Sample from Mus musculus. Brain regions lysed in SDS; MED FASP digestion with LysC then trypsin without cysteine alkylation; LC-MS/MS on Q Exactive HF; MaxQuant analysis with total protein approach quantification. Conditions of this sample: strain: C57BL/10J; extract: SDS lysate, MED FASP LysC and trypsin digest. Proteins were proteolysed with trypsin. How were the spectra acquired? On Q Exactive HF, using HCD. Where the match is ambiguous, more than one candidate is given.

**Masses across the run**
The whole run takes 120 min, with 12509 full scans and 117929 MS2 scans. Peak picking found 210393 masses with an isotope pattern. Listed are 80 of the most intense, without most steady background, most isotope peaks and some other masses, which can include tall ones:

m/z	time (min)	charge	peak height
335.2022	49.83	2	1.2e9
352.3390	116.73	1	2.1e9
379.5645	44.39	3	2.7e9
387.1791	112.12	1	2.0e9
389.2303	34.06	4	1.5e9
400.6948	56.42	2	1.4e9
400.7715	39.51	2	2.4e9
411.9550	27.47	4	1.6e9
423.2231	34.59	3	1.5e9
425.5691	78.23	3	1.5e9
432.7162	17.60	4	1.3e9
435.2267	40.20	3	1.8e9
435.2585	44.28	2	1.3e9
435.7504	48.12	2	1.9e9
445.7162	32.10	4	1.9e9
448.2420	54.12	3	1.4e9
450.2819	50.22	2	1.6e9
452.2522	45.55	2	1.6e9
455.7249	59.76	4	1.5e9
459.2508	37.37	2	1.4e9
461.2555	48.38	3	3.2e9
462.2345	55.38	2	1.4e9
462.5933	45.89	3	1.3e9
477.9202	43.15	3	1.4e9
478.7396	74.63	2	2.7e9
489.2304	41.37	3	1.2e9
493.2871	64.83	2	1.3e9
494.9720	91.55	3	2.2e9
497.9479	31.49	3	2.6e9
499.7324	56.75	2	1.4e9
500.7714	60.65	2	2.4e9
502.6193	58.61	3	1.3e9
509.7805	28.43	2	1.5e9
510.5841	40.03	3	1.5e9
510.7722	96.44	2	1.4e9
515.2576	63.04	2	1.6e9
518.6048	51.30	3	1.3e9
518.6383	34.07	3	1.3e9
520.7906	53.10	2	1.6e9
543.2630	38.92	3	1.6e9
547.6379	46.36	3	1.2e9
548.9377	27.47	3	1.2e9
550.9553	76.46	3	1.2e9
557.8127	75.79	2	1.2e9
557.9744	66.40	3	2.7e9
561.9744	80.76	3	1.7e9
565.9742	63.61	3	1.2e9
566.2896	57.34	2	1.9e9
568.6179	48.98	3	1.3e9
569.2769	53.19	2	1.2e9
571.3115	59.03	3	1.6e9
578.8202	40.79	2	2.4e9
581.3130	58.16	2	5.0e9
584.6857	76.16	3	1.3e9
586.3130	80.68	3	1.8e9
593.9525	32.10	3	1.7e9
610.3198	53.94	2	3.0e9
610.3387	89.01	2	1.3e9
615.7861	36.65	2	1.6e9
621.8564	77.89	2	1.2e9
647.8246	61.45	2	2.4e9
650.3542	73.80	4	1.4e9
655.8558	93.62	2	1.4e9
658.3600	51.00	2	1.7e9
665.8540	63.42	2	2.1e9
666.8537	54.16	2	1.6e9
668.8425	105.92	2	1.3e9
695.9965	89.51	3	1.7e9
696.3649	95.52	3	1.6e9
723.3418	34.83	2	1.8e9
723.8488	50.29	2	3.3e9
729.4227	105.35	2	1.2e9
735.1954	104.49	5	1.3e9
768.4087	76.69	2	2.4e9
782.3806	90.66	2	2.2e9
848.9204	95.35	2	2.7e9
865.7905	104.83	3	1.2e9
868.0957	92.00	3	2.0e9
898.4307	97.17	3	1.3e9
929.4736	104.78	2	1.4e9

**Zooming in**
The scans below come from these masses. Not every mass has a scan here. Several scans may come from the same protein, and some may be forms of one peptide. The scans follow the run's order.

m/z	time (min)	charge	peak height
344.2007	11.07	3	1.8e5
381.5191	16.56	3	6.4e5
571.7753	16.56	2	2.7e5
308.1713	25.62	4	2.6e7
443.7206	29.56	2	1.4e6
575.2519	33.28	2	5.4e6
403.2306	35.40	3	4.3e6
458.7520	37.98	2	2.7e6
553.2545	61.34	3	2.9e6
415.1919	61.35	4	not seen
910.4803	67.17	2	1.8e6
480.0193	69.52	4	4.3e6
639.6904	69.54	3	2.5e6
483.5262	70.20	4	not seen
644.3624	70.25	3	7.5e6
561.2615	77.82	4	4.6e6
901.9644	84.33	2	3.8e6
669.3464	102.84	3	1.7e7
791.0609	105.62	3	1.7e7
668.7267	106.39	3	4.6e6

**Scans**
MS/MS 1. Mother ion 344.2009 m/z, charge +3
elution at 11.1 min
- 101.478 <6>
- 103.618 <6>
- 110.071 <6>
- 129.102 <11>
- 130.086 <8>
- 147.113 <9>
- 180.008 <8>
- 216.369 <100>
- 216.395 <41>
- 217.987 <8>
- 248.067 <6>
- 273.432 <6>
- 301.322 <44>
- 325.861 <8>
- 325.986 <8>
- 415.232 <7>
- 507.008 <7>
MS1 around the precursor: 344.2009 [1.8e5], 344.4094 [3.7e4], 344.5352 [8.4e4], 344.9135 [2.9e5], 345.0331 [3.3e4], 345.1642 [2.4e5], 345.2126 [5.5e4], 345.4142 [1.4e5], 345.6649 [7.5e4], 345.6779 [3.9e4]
Candidate: not identified

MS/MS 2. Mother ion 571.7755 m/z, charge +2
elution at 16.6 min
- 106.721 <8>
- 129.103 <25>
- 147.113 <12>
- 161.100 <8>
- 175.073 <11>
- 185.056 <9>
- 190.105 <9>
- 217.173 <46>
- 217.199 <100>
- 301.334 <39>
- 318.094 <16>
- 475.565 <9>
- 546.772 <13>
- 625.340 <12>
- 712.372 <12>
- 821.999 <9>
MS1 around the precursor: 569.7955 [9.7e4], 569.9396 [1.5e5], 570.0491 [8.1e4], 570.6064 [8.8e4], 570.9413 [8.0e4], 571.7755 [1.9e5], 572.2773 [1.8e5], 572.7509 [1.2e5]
Candidate: DSDLSHVQNK
P(correct): 90%
Close rivals: none
Peaks accounted for: 147.113 (y1 +K); 625.340 (y5); 712.372 (y6 +S); 318.094 (b3 +DSD); 129.103 (y1-H2O); 185.056 (b2-H2O); 175.073 (a2)

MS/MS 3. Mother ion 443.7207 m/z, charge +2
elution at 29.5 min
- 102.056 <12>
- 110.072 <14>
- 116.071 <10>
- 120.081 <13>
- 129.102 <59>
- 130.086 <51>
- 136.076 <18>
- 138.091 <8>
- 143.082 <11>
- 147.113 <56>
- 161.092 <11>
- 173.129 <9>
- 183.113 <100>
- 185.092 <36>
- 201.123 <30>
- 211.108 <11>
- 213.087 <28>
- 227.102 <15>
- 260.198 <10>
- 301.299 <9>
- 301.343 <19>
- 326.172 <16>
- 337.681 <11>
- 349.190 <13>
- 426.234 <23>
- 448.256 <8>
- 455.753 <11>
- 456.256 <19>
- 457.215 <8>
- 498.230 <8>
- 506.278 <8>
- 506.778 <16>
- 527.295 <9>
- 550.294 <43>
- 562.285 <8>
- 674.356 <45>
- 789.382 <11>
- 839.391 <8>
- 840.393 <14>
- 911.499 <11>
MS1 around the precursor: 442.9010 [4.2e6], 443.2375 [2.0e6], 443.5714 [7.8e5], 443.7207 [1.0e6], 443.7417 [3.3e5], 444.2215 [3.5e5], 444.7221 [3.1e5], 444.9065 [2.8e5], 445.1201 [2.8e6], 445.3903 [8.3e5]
Candidate: PDPEVMAK
P(correct): 99%
Close rivals: none
Peaks accounted for: 147.113 (y1 +K); 349.190 (y3 +MA); 448.256 (y4 +V); 674.356 (y6 +PE); 337.681 (y6^2+); 789.382 (y7 +D); 213.087 (b2 +PD); 129.102 (y1-H2O); 130.086 (y1-NH3); 201.123 (y2-NH3); 185.092 (a2); 326.172 (int PEV); 457.215 (int PEVM); 102.056 (imm. E)

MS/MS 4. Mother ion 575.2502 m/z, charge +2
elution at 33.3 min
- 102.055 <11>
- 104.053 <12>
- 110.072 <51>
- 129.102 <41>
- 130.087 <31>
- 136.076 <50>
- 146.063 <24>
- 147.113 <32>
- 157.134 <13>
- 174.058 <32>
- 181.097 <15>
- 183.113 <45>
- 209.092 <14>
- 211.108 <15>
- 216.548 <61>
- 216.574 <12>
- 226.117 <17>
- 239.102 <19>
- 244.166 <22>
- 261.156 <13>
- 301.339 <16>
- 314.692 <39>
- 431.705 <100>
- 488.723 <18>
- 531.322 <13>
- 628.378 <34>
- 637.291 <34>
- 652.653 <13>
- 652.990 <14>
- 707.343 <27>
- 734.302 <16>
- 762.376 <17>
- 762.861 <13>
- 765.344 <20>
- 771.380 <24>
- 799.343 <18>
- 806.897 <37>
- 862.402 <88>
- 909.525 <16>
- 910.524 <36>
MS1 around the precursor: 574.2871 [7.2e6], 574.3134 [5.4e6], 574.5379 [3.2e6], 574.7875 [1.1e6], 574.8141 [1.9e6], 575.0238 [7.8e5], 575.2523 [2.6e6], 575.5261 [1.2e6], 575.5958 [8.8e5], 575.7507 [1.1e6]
Candidate: [+42.0106]-MNPQCARCGK
P(correct): 99%
Close rivals: none
Peaks accounted for: 147.113 (y1 +K); 637.291 (y6); 765.344 (y7 +Q); 862.402 (y8 +P); 431.705 (y8^2+); 488.723 (y9^2+ +N); 174.058 (b1 +[+42.0106]-M); 129.102 (y1-H2O); 130.087 (y1-NH3); 146.063 (a1); 104.053 (imm. M)

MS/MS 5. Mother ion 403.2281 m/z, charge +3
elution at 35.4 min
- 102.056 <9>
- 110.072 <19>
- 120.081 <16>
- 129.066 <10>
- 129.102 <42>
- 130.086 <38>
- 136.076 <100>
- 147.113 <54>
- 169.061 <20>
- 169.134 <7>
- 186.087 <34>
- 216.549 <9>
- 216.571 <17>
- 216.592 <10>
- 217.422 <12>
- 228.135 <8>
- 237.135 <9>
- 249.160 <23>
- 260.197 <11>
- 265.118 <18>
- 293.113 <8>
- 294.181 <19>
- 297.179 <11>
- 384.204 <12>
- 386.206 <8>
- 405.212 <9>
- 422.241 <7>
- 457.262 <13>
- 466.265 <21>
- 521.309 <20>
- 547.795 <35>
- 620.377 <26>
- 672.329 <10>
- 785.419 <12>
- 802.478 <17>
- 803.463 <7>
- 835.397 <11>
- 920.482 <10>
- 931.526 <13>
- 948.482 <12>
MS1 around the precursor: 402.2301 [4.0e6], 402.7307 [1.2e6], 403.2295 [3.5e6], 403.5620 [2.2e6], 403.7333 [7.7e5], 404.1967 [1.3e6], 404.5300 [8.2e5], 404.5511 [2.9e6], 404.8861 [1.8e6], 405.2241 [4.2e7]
Candidate: IYEETRGVLK
P(correct): 99%
Close rivals: none
Peaks accounted for: 147.113 (y1 +K); 260.197 (y2 +L); 802.478 (y7); 931.526 (y8 +E); 466.265 (y8^2+); 547.795 (y9^2+ +Y); 948.482 (b8); 129.102 (y1-H2O); 130.086 (y1-NH3); 457.262 (y8-H2O^2+); 249.160 (a2); 920.482 (a8); 265.118 (int YE-CO); 293.113 (int YE); 102.056 (imm. E); 136.076 (imm. Y)

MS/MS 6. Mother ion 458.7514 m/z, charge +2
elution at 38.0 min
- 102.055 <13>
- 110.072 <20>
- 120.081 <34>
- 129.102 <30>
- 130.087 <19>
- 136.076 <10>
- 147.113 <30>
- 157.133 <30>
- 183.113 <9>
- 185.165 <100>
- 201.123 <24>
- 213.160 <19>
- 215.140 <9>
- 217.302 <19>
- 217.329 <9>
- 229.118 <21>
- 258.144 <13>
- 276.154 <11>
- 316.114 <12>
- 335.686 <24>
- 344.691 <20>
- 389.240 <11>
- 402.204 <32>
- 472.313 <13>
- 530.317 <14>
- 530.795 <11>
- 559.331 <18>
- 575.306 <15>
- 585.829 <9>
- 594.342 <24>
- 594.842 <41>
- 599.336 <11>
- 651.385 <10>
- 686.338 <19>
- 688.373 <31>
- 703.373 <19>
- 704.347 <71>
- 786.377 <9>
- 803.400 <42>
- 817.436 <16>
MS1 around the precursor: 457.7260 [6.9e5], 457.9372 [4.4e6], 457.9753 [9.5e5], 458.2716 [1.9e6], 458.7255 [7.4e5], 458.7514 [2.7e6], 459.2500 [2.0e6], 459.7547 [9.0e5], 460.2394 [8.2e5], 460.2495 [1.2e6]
Candidate: VIEADLEK
P(correct): 75%
Close rivals: VLELEGEK 25%
More than one sequence is compatible with the scan.
Peaks accounted for (best match): 147.113 (y1 +K); 276.154 (y2 +E); 389.240 (y3 +L); 575.306 (y5 +AD); 704.347 (y6 +E); 817.436 (y7 +I); 213.160 (b2 +VI); 129.102 (y1-H2O); 130.087 (y1-NH3); 258.144 (y2-H2O); 686.338 (y6-H2O); 185.165 (a2); 316.114 (int EAD); 102.055 (imm. E)

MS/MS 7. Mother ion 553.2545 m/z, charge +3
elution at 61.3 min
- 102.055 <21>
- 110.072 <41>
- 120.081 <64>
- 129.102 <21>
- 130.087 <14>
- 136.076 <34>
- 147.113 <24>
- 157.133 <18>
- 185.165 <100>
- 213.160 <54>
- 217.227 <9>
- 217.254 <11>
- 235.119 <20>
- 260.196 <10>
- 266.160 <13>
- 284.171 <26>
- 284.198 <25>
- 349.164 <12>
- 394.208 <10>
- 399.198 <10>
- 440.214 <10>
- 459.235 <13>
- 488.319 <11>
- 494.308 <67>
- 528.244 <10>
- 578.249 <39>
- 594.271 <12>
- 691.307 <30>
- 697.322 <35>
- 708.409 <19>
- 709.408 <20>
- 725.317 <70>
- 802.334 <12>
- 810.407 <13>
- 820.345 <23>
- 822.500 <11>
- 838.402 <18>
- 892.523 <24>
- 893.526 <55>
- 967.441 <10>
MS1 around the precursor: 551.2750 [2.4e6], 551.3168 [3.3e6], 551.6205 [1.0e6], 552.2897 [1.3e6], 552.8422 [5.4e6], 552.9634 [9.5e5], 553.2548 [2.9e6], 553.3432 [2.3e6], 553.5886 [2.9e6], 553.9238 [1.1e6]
Candidate: NRGFCFLEYEDHK
P(correct): 99%
Close rivals: none
Peaks accounted for: 147.113 (y1 +K); 284.171 (y2 +H); 399.198 (y3 +D); 528.244 (y4 +E); 691.307 (y5 +Y); 820.345 (y6 +E); 578.249 (b5); 725.317 (b6 +F); 838.402 (b7 +L); 967.441 (b8 +E); 129.102 (y1-H2O); 130.087 (y1-NH3); 266.160 (y2-H2O); 802.334 (y6-H2O); 697.322 (a6); 810.407 (a7); 102.055 (imm. E); 110.072 (imm. H); 120.081 (imm. F); 136.076 (imm. Y)

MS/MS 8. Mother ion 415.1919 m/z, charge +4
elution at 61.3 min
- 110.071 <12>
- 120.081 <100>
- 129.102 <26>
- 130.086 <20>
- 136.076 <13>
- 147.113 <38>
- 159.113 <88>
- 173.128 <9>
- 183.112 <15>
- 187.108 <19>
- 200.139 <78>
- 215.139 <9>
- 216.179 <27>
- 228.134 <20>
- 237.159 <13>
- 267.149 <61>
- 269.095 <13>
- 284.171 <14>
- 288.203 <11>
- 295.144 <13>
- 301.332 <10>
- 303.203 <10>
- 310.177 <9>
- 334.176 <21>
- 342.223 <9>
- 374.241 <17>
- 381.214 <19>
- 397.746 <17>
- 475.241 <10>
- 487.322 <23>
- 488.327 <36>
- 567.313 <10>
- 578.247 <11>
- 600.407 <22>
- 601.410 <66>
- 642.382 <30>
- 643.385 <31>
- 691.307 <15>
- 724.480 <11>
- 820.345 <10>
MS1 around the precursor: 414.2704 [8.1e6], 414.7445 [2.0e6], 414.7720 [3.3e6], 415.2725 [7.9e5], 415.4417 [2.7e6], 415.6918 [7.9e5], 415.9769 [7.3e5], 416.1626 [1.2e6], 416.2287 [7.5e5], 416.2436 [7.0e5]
Same neutral mass as scan 7, in a different charge state and at about the same time. The peaks in common include that scan's b5, y1, y2, y5 and y6.
Candidate: NRGFCFLEYEDHK
P(correct): 99%
Close rivals: none
Peaks accounted for: 147.113 (y1 +K); 284.171 (y2 +H); 691.307 (y5 +YED); 820.345 (y6 +E); 475.241 (b4); 578.247 (b5 +C); 129.102 (y1-H2O); 130.086 (y1-NH3); 110.071 (imm. H); 120.081 (imm. F); 136.076 (imm. Y)
Probably mixed in: NLILAGVK [z=2] - 228.134 (b2); 303.203 (y3); 374.241 (y4); 487.322 (y5); 600.407 (y6)

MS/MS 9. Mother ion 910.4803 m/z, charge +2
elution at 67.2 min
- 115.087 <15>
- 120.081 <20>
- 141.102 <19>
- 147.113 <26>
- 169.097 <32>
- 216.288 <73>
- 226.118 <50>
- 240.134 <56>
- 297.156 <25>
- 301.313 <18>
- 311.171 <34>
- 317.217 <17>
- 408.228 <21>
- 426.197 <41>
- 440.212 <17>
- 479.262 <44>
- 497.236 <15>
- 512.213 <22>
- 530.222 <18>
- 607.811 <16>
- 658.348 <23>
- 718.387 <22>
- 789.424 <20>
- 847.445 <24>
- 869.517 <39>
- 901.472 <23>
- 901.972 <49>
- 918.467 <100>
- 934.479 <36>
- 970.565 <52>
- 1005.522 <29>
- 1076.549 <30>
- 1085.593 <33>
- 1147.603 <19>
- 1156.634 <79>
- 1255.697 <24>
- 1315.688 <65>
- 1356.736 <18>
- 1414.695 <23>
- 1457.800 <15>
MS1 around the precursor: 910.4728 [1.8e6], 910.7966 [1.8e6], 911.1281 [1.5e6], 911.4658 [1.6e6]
Candidate: QSFTTVADTPENLRLK
P(correct): 99%
Close rivals: none
Peaks accounted for: 147.113 (y1 +K); 869.517 (y7); 970.565 (y8 +T); 1085.593 (y9 +D); 1156.634 (y10 +A); 1255.697 (y11 +V); 1356.736 (y12 +T); 1457.800 (y13 +T); 901.472 (prec-H2O^2+); 901.972 (prec-NH3^2+); 120.081 (imm. F)
Probably mixed in: APAPAAPAAAEPQAEAPAAAASSEQSVAVK [z=3] - 169.097 (b2); 240.134 (b3); 317.217 (y3); 479.262 (b6); 718.387 (b9); 789.424 (b10); 847.445 (y8); 918.467 (b11); 934.479 (y9); 1005.522 (y10); 1076.549 (y11); 1315.688 (y14); 1414.695 (b16)

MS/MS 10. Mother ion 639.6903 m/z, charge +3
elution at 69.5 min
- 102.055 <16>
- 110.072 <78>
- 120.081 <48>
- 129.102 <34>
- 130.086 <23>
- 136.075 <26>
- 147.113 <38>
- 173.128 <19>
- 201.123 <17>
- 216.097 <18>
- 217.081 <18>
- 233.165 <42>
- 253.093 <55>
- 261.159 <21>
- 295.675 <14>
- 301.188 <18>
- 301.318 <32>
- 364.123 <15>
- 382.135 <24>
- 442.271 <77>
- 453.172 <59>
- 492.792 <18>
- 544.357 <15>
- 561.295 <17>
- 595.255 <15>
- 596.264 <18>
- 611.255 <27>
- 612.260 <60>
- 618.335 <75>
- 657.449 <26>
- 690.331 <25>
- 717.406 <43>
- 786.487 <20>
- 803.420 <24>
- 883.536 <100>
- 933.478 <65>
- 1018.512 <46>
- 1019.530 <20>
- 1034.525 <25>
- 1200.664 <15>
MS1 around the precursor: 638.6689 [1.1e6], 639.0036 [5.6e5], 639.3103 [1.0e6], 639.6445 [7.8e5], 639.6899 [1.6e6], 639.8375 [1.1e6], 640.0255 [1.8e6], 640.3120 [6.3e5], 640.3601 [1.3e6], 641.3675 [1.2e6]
Candidate: GRGFSIVTDTPELQRLK
P(correct): 99%
Close rivals: none
Peaks accounted for: 147.113 (y1 +K); 544.357 (y4 +QRL); 786.487 (y6 +EL); 883.536 (y7 +P); 442.271 (y7^2+); 492.792 (y8^2+ +T); 1200.664 (y10 +TD); 618.335 (b6); 717.406 (b7 +V); 933.478 (b9 +TD); 1034.525 (b10 +T); 129.102 (y1-H2O); 130.086 (y1-NH3); 173.128 (int SI-CO); 201.123 (int SI); 217.081 (int TD); 102.055 (imm. E); 120.081 (imm. F)

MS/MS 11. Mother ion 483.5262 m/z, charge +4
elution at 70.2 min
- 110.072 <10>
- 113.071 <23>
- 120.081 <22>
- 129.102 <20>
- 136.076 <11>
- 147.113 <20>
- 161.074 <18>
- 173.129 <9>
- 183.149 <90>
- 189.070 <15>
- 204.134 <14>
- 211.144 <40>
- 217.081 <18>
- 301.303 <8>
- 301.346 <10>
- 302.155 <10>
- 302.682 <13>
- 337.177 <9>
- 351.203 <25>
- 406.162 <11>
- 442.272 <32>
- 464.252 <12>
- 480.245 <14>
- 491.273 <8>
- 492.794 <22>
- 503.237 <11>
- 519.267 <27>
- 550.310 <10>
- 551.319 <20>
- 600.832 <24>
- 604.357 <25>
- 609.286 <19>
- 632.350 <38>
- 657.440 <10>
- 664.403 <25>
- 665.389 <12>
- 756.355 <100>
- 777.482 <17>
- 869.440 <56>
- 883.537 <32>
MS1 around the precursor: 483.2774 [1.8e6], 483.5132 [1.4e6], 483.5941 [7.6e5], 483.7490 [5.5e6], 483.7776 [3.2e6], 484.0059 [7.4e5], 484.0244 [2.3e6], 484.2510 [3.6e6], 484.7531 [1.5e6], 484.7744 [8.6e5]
Relative to scan 10, this peptide measures about 14.03 Da heavier. The peaks in common include scan 10's y1, y7, y7^2+ and y8^2+. Shifted by that mass: scan 10's b6 to 632.350.
Candidate: GR[+14.0157]GFSIVTDTPELQRLK
P(correct): 80%
Close rivals: other 20%
Peaks accounted for: 147.113 (y1 +K); 657.440 (y5); 883.537 (y7 +PE); 442.272 (y7^2+); 492.794 (y8^2+ +T); 550.310 (y9^2+ +D); 600.832 (y10^2+ +T); 519.267 (b5); 632.350 (b6 +I); 129.102 (y1-H2O); 491.273 (a5); 604.357 (a6); 120.081 (imm. F)

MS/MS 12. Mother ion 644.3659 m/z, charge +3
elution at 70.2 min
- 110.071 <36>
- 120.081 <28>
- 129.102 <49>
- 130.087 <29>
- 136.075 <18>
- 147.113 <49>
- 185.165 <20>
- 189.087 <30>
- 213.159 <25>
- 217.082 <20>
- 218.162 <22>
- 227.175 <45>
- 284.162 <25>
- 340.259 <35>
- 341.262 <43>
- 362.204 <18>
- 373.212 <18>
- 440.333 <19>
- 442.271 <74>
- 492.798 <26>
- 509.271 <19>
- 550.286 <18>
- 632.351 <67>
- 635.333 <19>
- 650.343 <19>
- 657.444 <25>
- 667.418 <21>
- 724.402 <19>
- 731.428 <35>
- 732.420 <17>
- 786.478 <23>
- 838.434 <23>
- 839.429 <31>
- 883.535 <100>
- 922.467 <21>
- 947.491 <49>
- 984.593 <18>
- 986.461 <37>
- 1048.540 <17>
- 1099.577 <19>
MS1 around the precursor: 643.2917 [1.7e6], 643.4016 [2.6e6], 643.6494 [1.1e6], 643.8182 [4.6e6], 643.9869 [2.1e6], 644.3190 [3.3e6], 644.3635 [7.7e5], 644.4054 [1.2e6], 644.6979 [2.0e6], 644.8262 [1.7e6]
Candidate: GR[+14.0157]GFSIVTDTPELQRLK
P(correct): 35%
Close rivals: other 65%
Peaks accounted for: 147.113 (y1 +K); 657.444 (y5); 786.478 (y6 +E); 883.535 (y7 +P); 442.271 (y7^2+); 984.593 (y8 +T); 492.798 (y8^2+); 632.351 (b6); 731.428 (b7 +V); 947.491 (b9 +TD); 1048.540 (b10 +T); 129.102 (y1-H2O); 130.087 (y1-NH3); 185.165 (int IV-CO); 189.087 (int TD-CO); 213.159 (int IV); 217.082 (int TD); 120.081 (imm. F)

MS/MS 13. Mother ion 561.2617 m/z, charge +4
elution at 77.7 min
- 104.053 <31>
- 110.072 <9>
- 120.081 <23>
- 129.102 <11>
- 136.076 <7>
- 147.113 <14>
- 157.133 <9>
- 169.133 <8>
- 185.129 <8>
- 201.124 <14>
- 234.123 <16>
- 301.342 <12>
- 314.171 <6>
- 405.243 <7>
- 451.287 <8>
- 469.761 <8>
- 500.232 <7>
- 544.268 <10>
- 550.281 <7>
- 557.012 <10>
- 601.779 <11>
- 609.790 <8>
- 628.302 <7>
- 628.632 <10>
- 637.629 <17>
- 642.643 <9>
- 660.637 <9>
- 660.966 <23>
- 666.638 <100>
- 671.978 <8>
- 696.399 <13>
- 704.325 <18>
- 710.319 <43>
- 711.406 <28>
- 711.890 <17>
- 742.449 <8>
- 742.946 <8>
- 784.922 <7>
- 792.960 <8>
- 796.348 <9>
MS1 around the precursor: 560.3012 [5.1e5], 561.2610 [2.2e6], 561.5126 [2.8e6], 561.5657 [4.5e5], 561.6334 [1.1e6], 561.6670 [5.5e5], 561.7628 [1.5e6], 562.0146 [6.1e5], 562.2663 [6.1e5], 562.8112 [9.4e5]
Candidate: no peptide assigned

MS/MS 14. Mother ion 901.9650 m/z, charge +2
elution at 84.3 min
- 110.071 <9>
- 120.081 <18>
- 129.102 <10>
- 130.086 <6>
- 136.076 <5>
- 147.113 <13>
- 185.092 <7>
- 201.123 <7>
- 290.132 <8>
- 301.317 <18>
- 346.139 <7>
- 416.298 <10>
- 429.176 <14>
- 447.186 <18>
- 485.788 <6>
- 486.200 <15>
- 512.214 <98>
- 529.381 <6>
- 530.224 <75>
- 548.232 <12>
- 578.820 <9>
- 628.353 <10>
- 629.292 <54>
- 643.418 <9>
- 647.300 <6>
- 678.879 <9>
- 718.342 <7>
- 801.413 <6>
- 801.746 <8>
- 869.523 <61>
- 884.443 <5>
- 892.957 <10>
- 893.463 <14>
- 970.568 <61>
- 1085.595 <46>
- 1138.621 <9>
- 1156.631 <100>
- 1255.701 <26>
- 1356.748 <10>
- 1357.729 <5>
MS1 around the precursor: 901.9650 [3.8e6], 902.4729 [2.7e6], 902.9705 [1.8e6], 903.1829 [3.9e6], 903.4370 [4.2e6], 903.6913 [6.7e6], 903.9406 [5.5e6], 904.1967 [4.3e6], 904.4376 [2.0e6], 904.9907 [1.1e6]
Relative to scan 9, this peptide measures about 17.03 Da lighter. Recurring here: scan 9's y1, y7, y8, y9, y10, y11 and y12.
Candidate: [-17.0265]-QSFTTVADTPENLRLK
P(correct): 99%
Close rivals: none
Peaks accounted for: 147.113 (y1 +K); 416.298 (y3 +RL); 529.381 (y4 +L); 643.418 (y5 +N); 869.523 (y7 +PE); 970.568 (y8 +T); 485.788 (y8^2+); 1085.595 (y9 +D); 1156.631 (y10 +A); 578.820 (y10^2+); 1255.701 (y11 +V); 628.353 (y11^2+); 1356.748 (y12 +T); 678.879 (y12^2+); 346.139 (b3 +[-17.0265]-QSF); 447.186 (b4 +T); 548.232 (b5 +T); 647.300 (b6 +V); 718.342 (b7 +A); 129.102 (y1-H2O); 130.086 (y1-NH3); 1138.621 (y10-H2O); 429.176 (b4-H2O); 530.224 (b5-H2O); 629.292 (b6-H2O); 892.957 (prec-H2O^2+); 893.463 (prec-NH3^2+); 201.123 (int TV); 120.081 (imm. F)

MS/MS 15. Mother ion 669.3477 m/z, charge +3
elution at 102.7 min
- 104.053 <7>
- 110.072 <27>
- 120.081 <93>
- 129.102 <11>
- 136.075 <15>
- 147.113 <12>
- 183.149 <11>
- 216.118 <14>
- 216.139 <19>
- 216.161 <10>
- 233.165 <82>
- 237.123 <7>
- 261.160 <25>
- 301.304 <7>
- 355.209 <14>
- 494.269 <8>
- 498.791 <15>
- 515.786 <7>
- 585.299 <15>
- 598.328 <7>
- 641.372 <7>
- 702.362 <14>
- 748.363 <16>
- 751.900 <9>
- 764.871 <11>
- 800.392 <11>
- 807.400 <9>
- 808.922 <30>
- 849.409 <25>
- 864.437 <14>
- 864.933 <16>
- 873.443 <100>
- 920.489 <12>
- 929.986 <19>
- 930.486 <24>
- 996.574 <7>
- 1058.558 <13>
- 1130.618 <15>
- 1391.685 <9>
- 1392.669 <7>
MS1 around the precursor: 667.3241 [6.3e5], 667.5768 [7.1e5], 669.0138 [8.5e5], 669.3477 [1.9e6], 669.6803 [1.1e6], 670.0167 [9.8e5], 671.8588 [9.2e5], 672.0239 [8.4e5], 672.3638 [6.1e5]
Candidate: FLENVIRDAVTYTEHAK
P(correct): 99%
Close rivals: none
Peaks accounted for: 147.113 (y1 +K); 355.209 (y3 +HA); 585.299 (y5 +TE); 748.363 (y6 +Y); 849.409 (y7 +T); 702.362 (y12^2+); 751.900 (y13^2+ +V); 808.922 (y14^2+ +N); 873.443 (y15^2+ +E); 929.986 (y16^2+ +L); 261.160 (b2 +FL); 494.269 (b8^2+); 1058.558 (b9 +A); 129.102 (y1-H2O); 864.437 (y15-H2O^2+); 864.933 (y15-NH3^2+); 233.165 (a2); 110.072 (imm. H); 120.081 (imm. F); 136.075 (imm. Y); 930.486 (y16^2+ 13C)

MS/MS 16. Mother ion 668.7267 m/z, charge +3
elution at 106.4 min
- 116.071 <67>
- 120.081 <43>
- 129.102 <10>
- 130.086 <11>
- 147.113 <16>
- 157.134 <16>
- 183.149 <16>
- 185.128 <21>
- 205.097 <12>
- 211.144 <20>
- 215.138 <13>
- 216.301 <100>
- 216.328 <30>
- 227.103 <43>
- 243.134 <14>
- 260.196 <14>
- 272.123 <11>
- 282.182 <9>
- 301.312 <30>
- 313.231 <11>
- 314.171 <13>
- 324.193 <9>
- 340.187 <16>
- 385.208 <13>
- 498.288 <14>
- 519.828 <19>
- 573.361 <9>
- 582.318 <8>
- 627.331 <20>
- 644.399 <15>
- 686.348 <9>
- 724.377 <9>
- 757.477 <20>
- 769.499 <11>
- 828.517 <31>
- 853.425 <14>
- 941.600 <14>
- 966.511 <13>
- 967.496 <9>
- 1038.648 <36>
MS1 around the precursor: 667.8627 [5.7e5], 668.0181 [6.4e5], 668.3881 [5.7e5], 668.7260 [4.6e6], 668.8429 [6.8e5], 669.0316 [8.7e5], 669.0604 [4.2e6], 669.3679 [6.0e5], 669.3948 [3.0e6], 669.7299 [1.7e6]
Candidate: LAEALEPELPLALAEAILK
P(correct): 99%
Close rivals: none
Peaks accounted for: 147.113 (y1 +K); 260.196 (y2 +L); 573.361 (y5 +EAI); 644.399 (y6 +A); 757.477 (y7 +L); 828.517 (y8 +A); 941.600 (y9 +L); 1038.648 (y10 +P); 519.828 (y10^2+); 185.128 (b2 +LA); 314.171 (b3 +E); 385.208 (b4 +A); 498.288 (b5 +L); 627.331 (b6 +E); 724.377 (b7 +P); 853.425 (b8 +E); 966.511 (b9 +L); 129.102 (y1-H2O); 130.086 (y1-NH3); 157.134 (a2); 272.123 (int AEA); 282.182 (int PLA); 340.187 (int LEP)

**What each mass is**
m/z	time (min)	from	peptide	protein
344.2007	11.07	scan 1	no label	-
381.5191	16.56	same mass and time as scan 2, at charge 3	DSDLSHVQNK	Syncrip
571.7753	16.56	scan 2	DSDLSHVQNK	Syncrip
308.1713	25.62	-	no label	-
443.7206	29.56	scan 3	PDPEVMAK	Syncrip
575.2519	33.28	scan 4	[+42.0106]-MNPQCARCGK	Nebl
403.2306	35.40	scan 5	IYEETRGVLK	H4c1
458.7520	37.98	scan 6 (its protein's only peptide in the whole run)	VIEADLEK (uncertain)	Slc39a3, if the peptide is right (rests on one peptide)
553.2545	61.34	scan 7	NRGFCFLEYEDHK	Syncrip
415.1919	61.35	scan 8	NRGFCFLEYEDHK	Syncrip
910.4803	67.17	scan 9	QSFTTVADTPENLRLK	Nebl
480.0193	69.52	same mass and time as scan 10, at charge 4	GRGFSIVTDTPELQRLK	Nebl
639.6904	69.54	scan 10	GRGFSIVTDTPELQRLK	Nebl
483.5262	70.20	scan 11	GR[+14.0157]GFSIVTDTPELQRLK (uncertain)	Nebl, if the peptide is right
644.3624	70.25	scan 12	GR[+14.0157]GFSIVTDTPELQRLK (only a guess)	Nebl, if the peptide is right
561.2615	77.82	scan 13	no label	-
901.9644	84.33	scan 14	[-17.0265]-QSFTTVADTPENLRLK	Nebl
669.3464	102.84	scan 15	FLENVIRDAVTYTEHAK	H4c1
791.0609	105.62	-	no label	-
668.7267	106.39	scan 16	LAEALEPELPLALAEAILK	Selenoo

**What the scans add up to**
- Scans 2, 3, 7 and 8: 3 peptides of Heterogeneous nuclear ribonucleoprotein Q (Syncrip, Q7TMK9). These scans cover residues 82-91, 285-297 and 329-336 of its 623 residues.
- Scans 4, 9, 10 and 14: 3 peptides of LIM zinc-binding domain-containing Nebulette (Nebl, Q9DC07). These scans cover residues 1-10, 60-75 and 95-111 of its 270 residues. Scans 11 and 12 may belong here too.
- Scans 5 and 15: 2 peptides of Histone H4 (H4c1, P62806). These scans cover residues 51-60 and 62-78 of its 103 residues.